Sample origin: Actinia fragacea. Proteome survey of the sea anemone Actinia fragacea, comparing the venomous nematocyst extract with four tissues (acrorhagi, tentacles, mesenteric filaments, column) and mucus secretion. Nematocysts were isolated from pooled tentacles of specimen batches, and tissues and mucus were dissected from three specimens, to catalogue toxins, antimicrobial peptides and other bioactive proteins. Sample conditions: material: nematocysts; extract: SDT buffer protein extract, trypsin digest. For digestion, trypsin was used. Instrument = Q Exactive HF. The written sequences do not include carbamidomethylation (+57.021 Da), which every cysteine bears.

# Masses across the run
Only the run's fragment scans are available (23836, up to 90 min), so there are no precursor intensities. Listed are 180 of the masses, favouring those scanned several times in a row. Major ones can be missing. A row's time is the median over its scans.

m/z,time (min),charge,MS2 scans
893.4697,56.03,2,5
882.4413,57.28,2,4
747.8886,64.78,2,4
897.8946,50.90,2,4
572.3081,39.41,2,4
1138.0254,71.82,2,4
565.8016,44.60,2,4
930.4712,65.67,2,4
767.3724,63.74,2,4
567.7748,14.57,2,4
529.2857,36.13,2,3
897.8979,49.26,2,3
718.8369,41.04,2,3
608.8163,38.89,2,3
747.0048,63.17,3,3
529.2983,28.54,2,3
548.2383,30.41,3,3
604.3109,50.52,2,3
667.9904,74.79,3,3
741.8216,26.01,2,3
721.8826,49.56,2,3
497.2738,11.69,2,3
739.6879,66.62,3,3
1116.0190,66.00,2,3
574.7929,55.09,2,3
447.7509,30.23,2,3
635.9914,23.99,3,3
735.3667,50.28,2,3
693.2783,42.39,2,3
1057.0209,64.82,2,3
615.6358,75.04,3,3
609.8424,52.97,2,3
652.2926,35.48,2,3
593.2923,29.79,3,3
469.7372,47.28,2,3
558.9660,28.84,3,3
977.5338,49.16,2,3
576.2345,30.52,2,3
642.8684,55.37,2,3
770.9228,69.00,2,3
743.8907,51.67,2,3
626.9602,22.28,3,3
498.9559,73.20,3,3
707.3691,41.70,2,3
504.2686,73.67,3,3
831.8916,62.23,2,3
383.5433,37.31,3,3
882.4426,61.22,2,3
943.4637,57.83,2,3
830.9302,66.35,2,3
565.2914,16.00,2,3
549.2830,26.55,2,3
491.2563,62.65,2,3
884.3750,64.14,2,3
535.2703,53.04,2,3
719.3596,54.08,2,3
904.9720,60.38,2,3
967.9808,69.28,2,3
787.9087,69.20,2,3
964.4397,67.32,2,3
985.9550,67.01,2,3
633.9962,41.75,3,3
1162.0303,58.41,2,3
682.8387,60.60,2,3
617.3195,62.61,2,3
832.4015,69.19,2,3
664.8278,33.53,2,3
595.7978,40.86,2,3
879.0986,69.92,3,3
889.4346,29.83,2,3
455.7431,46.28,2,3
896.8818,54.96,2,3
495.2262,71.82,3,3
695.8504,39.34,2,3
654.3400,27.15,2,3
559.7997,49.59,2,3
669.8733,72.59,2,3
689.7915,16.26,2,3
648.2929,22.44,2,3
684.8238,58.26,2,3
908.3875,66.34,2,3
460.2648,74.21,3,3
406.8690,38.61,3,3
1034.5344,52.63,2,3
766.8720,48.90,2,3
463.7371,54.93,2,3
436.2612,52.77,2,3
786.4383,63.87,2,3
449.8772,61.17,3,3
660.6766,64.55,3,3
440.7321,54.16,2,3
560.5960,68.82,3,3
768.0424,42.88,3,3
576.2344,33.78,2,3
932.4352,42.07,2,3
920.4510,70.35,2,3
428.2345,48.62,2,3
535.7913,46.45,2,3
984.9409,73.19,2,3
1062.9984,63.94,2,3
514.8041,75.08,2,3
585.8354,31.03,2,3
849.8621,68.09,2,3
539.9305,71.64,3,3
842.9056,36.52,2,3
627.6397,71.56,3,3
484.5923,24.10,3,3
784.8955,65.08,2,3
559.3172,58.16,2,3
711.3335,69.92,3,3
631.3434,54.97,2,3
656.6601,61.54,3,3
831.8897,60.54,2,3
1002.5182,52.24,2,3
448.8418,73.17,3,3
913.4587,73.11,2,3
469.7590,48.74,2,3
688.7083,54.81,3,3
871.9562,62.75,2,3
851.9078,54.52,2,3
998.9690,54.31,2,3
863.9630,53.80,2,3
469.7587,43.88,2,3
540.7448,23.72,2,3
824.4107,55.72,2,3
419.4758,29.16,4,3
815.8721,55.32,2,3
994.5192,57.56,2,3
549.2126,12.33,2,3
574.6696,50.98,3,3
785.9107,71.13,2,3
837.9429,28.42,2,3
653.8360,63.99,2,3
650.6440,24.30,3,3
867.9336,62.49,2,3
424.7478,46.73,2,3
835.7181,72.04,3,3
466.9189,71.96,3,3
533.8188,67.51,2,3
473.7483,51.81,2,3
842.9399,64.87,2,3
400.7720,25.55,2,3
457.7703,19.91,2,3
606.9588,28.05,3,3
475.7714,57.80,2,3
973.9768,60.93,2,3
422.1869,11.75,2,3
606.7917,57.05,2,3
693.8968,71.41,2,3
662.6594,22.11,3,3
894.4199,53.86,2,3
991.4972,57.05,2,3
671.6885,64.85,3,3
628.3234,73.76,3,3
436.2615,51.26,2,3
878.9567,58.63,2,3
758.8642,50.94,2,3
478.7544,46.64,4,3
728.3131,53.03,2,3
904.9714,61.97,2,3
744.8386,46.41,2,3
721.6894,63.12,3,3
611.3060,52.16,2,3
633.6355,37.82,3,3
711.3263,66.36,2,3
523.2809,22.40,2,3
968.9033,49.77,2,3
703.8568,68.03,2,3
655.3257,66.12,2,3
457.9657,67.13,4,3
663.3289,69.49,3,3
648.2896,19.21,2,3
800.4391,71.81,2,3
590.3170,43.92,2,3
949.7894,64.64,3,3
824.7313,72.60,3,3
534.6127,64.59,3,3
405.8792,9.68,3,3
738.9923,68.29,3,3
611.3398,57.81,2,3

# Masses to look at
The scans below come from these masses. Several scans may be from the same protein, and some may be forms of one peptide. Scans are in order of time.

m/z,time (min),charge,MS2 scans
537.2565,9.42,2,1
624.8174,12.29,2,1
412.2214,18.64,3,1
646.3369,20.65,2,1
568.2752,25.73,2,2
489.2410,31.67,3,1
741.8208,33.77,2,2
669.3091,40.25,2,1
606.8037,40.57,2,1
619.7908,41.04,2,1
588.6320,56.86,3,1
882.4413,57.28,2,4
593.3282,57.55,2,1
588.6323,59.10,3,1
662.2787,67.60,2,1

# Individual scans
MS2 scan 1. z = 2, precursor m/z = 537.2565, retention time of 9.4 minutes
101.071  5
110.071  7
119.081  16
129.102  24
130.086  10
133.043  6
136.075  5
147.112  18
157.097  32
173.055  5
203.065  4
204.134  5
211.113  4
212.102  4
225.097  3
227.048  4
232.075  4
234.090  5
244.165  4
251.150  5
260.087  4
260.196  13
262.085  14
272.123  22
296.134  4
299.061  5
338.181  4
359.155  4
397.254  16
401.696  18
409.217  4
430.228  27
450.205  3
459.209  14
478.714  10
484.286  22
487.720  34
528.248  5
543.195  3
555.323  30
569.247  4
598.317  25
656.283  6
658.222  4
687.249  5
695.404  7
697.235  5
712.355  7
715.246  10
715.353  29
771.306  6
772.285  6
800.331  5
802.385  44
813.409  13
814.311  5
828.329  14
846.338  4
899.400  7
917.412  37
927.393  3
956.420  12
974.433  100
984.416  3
Fragment matches: no ion series assigned
ID: unassigned

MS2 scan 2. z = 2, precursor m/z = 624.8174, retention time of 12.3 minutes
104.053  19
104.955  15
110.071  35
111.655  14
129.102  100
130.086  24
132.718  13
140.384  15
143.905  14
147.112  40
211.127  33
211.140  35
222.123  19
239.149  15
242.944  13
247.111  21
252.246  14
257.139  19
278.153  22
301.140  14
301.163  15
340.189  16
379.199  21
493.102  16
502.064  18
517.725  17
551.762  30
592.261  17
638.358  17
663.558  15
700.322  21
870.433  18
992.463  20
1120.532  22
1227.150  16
Fragment matches: immonium M 104.053, y1-H2O 129.102, y1-NH3 130.086, y1 147.112, b2-H2O 239.149, y2 278.153, y3 379.199, b10^2 551.762, b6 700.322, b8 870.433, y9 992.463, y10 1120.532
ID: KQQDEAVATMK
Reliability: very strong

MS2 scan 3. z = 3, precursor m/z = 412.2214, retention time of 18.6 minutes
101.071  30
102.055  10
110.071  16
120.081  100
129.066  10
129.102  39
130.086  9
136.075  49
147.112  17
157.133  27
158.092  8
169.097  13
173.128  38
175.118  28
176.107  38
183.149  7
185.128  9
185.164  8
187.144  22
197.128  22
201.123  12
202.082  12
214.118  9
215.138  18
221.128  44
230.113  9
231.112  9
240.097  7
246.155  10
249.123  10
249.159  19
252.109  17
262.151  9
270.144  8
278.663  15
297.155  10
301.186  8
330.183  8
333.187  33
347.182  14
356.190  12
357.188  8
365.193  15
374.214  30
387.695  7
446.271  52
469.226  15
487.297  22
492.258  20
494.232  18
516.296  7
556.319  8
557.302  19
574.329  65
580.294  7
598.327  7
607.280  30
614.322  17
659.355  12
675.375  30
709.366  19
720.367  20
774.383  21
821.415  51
Fragment matches: y1-H2O 129.102, y1-NH3 130.086, y1 147.112, b2 214.118, y4 492.258, y5 607.280, y6 720.367, y7 821.415
ID: VNSITLDGCKK
Reliability: strong
Likely interfering peptide: HNLEQQIQAR, charge 3, m/z 412.89; its peaks: y1 175.118, y2 246.155, b2 252.109, b3 365.193, y3 374.214, y4 487.297, b4 494.232

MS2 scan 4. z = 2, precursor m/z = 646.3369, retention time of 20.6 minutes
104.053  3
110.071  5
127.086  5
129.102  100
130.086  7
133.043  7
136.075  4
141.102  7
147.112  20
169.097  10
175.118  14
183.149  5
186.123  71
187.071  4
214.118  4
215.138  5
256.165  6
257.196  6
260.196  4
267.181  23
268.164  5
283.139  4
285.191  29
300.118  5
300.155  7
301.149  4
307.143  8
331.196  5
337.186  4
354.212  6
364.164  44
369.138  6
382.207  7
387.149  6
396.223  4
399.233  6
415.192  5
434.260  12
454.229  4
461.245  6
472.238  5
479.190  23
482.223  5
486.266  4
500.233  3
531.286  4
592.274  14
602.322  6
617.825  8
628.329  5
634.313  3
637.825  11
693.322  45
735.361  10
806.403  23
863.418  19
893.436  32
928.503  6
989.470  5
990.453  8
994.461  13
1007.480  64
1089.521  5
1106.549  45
Fragment matches: y1-H2O 129.102, y1-NH3 130.086, immonium C(cam) 133.043, y1 147.112, b2-NH3 169.097, b2 186.123, int VN 214.118, int IT 215.138, a3 257.196, b3-H2O 267.181, b3-NH3 268.164, int VNS-H2O 283.139, b3 285.191, int VNS 301.149, y2 307.143, y3 364.164, b4-NH3 382.207, b4 399.233, y4 479.190, b5 486.266, y5 592.274, y11^2 617.825, prec-NH3^2 637.825, y6 693.322, y7 806.403, y8 893.436, b9 928.503, y9-H2O 989.470, y9-NH3 990.453, y9 1007.480, y10-NH3 1089.521, y10 1106.549
ID: GKVNSITLDGCK
Reliability: very strong

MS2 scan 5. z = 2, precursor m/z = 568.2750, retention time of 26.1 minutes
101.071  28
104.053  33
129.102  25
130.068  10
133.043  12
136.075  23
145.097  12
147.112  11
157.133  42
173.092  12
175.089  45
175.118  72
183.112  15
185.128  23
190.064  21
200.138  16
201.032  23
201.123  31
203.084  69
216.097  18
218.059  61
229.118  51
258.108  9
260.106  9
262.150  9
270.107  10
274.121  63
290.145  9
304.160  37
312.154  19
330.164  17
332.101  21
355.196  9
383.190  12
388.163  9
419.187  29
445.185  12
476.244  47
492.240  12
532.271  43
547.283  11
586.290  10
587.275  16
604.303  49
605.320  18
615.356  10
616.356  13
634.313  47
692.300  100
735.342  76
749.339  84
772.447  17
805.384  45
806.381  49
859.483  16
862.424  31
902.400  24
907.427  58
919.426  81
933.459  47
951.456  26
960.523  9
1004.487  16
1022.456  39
Fragment matches: immonium M 104.053, a2 175.089, y1 175.118, b2 203.084, b3 274.121, y2 304.160, y5 547.283, y6 634.313, y7 749.339, y8 862.424, y9 933.459
ID: MAAIDSSGVER
Reliability: very strong
Likely interfering peptide: GCNLCIDRE, charge 2, m/z 568.75; its peaks: b2 218.059, b3 332.101, y3 419.187, b4 445.185, y4 532.271, y5 692.300, y6 805.384, y7 919.426

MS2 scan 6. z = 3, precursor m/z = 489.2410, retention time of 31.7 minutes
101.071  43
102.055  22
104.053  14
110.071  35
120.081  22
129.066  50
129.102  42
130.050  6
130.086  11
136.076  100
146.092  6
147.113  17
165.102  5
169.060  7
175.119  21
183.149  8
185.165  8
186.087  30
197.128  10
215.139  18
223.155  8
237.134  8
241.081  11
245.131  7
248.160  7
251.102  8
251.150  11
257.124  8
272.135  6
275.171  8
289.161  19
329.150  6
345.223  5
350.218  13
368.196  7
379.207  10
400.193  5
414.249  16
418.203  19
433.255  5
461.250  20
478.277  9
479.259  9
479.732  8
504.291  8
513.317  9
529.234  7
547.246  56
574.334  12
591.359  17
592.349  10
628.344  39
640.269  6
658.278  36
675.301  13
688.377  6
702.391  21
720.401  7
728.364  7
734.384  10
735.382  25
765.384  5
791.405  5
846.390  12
Fragment matches: immonium Q 101.071, immonium E 102.055, immonium Y 136.076, y1 175.119, b4-H2O^2 248.160, y2-NH3 272.135, y2 289.161, y5-H2O^2 329.150, y3-H2O 400.193, b3 414.249, y3 418.203, b4 513.317, y4-H2O 529.234, y4 547.246, b5 628.344, y5-NH3 658.278, y5 675.301, b6 791.405
ID: KWVVDYQEENR
Reliability: very strong

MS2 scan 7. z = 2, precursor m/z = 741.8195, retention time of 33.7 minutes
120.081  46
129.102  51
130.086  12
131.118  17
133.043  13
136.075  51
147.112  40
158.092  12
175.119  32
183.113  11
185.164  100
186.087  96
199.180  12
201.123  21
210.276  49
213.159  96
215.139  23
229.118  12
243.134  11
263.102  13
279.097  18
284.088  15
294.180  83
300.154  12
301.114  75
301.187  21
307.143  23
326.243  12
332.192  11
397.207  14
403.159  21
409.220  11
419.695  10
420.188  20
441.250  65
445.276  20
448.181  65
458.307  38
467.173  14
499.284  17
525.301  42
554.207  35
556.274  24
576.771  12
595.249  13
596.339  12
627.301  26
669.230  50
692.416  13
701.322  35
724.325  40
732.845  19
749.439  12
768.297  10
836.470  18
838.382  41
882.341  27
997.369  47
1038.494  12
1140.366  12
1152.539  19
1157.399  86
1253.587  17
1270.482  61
Fragment matches: y1-H2O 129.102, y1-NH3 130.086, immonium C(cam) 133.043, y1 147.112, a2 185.164, b2 213.159, y2 307.143, b3 326.243, y3 467.173, y4 554.207, y5 669.230, y6 768.297, y7 882.341, y8 997.369, y9-NH3 1140.366, y9 1157.399, y10 1270.482
ID: VLLCDNVDSCCK
Reliability: strong

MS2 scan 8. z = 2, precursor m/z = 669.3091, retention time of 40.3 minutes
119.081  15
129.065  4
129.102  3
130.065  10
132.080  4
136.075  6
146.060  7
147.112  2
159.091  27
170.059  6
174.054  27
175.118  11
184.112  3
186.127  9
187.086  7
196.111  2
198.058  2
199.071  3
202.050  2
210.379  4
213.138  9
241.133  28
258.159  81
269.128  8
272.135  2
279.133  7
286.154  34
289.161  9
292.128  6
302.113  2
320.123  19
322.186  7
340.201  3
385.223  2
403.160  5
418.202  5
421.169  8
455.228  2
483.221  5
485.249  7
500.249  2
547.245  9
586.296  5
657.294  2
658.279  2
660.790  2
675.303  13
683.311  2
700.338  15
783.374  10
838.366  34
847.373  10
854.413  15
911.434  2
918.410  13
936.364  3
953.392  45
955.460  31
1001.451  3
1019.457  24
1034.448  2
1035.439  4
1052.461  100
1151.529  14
Relative to scan 6, this peptide measures about 128.10 Da lighter. The peaks in common include scan 6's y1, y2, y3, y4 and y5. Moved by the same mass: scan 6's b3 to 286.154 (b2 here), b4 to 385.223 (b3 here), b5 to 500.249 (b4 here).
Fragment matches: immonium Y 136.075, immonium W 159.091, y1 175.118, a2 258.159, y2-NH3 272.135, b2 286.154, y2 289.161, int YQ 292.128, b3 385.223, int YQE-H2O 403.160, y3 418.202, int YQE 421.169, b4 500.249, y4 547.245, y5-H2O 657.294, y5-NH3 658.279, prec-NH3^2 660.790, y5 675.303, y6 838.366, y7-NH3 936.364, y7 953.392, y8-H2O 1034.448, y8-NH3 1035.439, y8 1052.461, y9 1151.529
ID: WVVDYQEENR
Reliability: very strong

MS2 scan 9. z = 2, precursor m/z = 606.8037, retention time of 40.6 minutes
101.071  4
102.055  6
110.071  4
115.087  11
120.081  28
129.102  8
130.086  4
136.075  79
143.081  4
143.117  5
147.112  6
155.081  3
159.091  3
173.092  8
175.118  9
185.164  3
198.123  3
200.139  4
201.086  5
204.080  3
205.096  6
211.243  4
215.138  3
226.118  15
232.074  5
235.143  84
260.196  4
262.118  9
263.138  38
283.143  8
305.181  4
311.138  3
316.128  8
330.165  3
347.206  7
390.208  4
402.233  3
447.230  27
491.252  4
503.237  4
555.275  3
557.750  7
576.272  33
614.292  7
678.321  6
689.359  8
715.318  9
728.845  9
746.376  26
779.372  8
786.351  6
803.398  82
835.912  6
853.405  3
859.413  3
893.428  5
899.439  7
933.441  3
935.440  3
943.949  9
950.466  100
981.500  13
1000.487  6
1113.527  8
Fragment matches: immonium E 102.055, immonium F 120.081, immonium Y 136.075, y1 175.118, int FG 205.096, a2 235.143, int FGG 262.118, b2 263.138, int YF-CO 283.143, int YF 311.138, y4 390.208, y5 447.230, y6 576.272, y7 689.359, y8 746.376, y9 803.398, y10-NH3 933.441, y10 950.466, y11 1113.527
ID: VYFGGIEGGGTR
Reliability: very strong

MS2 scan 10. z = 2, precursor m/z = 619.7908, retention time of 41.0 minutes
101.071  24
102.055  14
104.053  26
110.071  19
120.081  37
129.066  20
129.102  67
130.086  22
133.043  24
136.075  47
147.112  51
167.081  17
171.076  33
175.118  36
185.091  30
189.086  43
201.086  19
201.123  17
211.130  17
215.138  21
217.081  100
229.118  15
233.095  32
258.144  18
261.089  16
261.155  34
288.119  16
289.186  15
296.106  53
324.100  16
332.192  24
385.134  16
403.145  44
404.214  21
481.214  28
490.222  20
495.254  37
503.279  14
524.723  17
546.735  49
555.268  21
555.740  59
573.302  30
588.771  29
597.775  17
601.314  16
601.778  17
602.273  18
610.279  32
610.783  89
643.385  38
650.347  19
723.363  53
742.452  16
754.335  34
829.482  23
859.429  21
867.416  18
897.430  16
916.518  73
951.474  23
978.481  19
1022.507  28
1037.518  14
Fragment matches: immonium Q 101.071, a1 102.055, immonium M 104.053, immonium F 120.081, y1-H2O 129.102, y1-NH3 130.086, y1 147.112, y2-NH3 201.123, a2 233.095, b2 261.089, y3 289.186, y4 404.214, y5 503.279, y10^2 555.268, prec-H2O^2 610.783, y6 650.347, y9 978.481
ID: EMAEQFVDAAK
Reliability: very strong

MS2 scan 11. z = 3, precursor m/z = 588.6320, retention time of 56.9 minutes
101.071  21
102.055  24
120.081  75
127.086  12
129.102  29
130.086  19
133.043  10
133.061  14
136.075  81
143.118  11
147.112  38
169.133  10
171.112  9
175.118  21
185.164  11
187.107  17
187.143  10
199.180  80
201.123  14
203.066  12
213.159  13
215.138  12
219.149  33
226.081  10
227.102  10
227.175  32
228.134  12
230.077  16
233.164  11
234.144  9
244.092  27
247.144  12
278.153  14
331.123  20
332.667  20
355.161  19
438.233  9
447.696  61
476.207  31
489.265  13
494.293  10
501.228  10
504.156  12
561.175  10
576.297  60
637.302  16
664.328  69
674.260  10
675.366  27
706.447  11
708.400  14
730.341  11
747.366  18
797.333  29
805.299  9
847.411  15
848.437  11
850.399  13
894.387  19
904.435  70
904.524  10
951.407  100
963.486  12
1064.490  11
Fragment matches: immonium Q 101.071, immonium E 102.055, immonium F 120.081, y1-H2O 129.102, y1-NH3 130.086, y1 147.112, a2 219.149, int LGG 228.134, int GGD 230.077, b2 247.144, int SNE 331.123, y4 489.265, y5 576.297, y6 675.366, b7-NH3 730.341, b7 747.366, y8 847.411, y9 904.435
ID: FVGLSNELGGDVSDQVK
Reliability: very strong

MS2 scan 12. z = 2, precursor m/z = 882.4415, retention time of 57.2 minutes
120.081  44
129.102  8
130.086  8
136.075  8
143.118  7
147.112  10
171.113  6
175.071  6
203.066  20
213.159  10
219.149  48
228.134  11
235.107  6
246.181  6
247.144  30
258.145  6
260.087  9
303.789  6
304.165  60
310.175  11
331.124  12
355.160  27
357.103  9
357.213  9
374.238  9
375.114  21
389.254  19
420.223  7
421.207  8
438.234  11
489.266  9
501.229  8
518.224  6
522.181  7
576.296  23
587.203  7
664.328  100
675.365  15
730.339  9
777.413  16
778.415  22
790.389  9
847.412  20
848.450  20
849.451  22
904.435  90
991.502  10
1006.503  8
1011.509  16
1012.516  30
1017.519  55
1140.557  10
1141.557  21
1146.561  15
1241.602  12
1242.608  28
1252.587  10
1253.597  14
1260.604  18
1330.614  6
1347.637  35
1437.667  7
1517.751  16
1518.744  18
The same neutral mass as scan 11, in a different charge state and at about the same time. Recurring here: scan 11's b2, y1, y4, y5, y6, y8 and y9.
Fragment matches: immonium F 120.081, y1-H2O 129.102, y1-NH3 130.086, int GL-CO 143.118, y1 147.112, int GL 171.113, a2 219.149, int QV 228.134, y2 246.181, b2 247.144, int GLS 258.145, b3 304.165, int SNE 331.124, y3-NH3 357.213, y3 374.238, y4 489.266, y5 576.296, y6 675.365, b7-NH3 730.339, y7 790.389, y8 847.412, y9 904.435, y10 1017.519, y11 1146.561, y12 1260.604, y13-NH3 1330.614, y13 1347.637, y15 1517.751, y15 iso1 1518.744
ID: FVGLSNELGGDVSDQVK
Reliability: very strong
Likely interfering peptide: SDGDFTEYALPEQYK, charge 2, m/z 881.89; its peaks: b2 203.066, b3 260.087, y2 310.175, b4 375.114, y3 438.234, b5 522.181, y5 664.328, y6 777.413, y7 848.450, y8 1011.509, y9 1140.557, y10 1241.602

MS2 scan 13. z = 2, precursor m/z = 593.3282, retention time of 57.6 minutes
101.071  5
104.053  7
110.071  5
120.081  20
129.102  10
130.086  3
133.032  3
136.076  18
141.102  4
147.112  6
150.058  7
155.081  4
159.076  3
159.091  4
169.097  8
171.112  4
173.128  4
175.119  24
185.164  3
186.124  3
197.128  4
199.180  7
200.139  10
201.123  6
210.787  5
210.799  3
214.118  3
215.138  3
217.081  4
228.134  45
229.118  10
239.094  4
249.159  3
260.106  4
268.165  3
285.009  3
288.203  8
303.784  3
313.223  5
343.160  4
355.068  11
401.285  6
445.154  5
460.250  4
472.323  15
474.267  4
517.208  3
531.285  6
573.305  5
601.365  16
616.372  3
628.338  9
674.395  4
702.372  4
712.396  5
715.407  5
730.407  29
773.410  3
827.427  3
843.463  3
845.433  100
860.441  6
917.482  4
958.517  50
Fragment matches: int GI 171.112, y1 175.119, a3 200.139, int ID-CO 201.123, b3 228.134, int ID 229.118, y2 288.203, y3 401.285, int DEEA 445.154, y4 472.323, y5 601.365, y6-H2O 712.396, y6 730.407, y7-H2O 827.427, y7 845.433, y8 958.517
ID: GGIIDEEALLR
Reliability: very strong

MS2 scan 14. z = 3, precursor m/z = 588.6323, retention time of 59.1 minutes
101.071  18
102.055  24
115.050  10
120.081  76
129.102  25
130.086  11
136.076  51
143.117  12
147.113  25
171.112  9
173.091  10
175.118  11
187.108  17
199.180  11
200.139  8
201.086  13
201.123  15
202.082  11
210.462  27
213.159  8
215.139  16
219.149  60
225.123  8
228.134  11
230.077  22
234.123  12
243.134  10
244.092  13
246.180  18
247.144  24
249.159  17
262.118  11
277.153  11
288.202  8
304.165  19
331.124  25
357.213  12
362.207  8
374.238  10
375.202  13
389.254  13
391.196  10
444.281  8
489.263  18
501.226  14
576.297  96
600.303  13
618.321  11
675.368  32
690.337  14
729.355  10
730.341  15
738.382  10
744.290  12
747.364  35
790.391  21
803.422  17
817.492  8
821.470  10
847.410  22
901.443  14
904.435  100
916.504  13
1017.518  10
The same precursor as scan 11, but 2 min later. The peaks in common include scan 11's b2, b7, y1, y4, y5, y6, y8 and y9.
Fragment matches: immonium Q 101.071, immonium E 102.055, int GG 115.050, immonium F 120.081, y1-H2O 129.102, y1-NH3 130.086, int GL-CO 143.117, y1 147.113, int GL 171.112, int VS 187.108, int QV-CO 200.139, int LS 201.123, int SN 202.082, int EL-CO 215.139, a2 219.149, int EL-H2O 225.123, int QV 228.134, int GGD 230.077, int EL 243.134, int NE 244.092, y2 246.180, b2 247.144, b3 304.165, int SNE 331.124, y3-NH3 357.213, y3 374.238, y4 489.263, y5 576.297, b6 618.321, y6 675.368, b7-H2O 729.355, b7-NH3 730.341, b7 747.364, y7 790.391, y8 847.410, y9 904.435, y10 1017.518
ID: FVGLSNELGGDVSDQVK
Reliability: very strong

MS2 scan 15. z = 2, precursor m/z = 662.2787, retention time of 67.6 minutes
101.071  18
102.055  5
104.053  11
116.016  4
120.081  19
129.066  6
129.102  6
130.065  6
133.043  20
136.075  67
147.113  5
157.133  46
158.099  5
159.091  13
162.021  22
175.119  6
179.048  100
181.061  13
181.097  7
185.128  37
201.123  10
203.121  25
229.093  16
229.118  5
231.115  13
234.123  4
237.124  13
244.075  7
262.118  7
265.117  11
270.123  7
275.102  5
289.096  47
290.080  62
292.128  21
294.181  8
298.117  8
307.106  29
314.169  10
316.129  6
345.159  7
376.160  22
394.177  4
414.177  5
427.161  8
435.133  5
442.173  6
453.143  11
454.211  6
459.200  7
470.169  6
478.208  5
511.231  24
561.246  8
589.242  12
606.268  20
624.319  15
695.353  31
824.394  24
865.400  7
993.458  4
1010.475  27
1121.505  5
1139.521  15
Fragment matches: immonium Q 101.071, immonium M 104.053, immonium F 120.081, immonium C(cam) 133.043, immonium Y 136.075, y1 179.048, a2 203.121, b2 231.115, y2-H2O 289.096, y2-NH3 290.080, y2 307.106, b3 345.159, int NNF 376.160, b4-NH3 442.173, y3-NH3 453.143, b4 459.200, y3 470.169, b5-NH3 589.242, b5 606.268
ID: MVNNFFTYQC
Reliability: very strong

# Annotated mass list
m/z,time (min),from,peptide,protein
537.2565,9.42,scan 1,unknown,-
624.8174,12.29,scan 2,KQQDEAVATMK,N-acetyl-D-glucosamine kinase (A0A6P8IJX4)
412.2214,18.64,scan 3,VNSITLDGCKK,Adenylyl cyclase-associated protein (A0A6P8HGA7)
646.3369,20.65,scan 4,GKVNSITLDGCK,Adenylyl cyclase-associated protein (A0A6P8HGA7)
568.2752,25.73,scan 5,MAAIDSSGVER,Proteasome subunit beta (A0A6P8I584)
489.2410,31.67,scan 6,KWVVDYQEENR,Adenylyl cyclase-associated protein (A0A6P8HGA7)
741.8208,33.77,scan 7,VLLCDNVDSCCK,D-3-phosphoglycerate dehydrogenase (A0A6P8IZV0)
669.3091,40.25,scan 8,WVVDYQEENR,Adenylyl cyclase-associated protein (A0A6P8HGA7)
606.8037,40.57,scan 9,VYFGGIEGGGTR,N-acetyl-D-glucosamine kinase (A0A6P8IJX4)
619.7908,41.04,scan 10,EMAEQFVDAAK,D-3-phosphoglycerate dehydrogenase (A0A6P8IZV0)
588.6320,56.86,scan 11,FVGLSNELGGDVSDQVK,Adenylyl cyclase-associated protein (A0A6P8HGA7)
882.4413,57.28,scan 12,FVGLSNELGGDVSDQVK,Adenylyl cyclase-associated protein (A0A6P8HGA7)
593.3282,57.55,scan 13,GGIIDEEALLR,D-3-phosphoglycerate dehydrogenase (A0A6P8IZV0)
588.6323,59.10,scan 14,FVGLSNELGGDVSDQVK,Adenylyl cyclase-associated protein (A0A6P8HGA7)
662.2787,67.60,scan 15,MVNNFFTYQC,N-acetyl-D-glucosamine kinase (A0A6P8IJX4)

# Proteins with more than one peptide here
- Scans 2, 9 and 15: 3 peptides of N-acetyl-D-glucosamine kinase (LOC116301978, A0A6P8IJX4, Actinia tenebrosa). These scans cover residues 7-18, 86-96 and 335-344 of its 344 residues.
- Scans 3, 4, 6, 8, 11, 12 and 14: 5 peptides of Adenylyl cyclase-associated protein (LOC116292297, A0A6P8HGA7, Actinia tenebrosa). These scans cover residues 50-66, 316-326 and 352-364 of its 461 residues.
- Scans 7, 10 and 13: 3 peptides of D-3-phosphoglycerate dehydrogenase (LOC116306782, A0A6P8IZV0, Actinia tenebrosa). These scans cover residues 11-22, 239-249 and 302-312 of its 530 residues.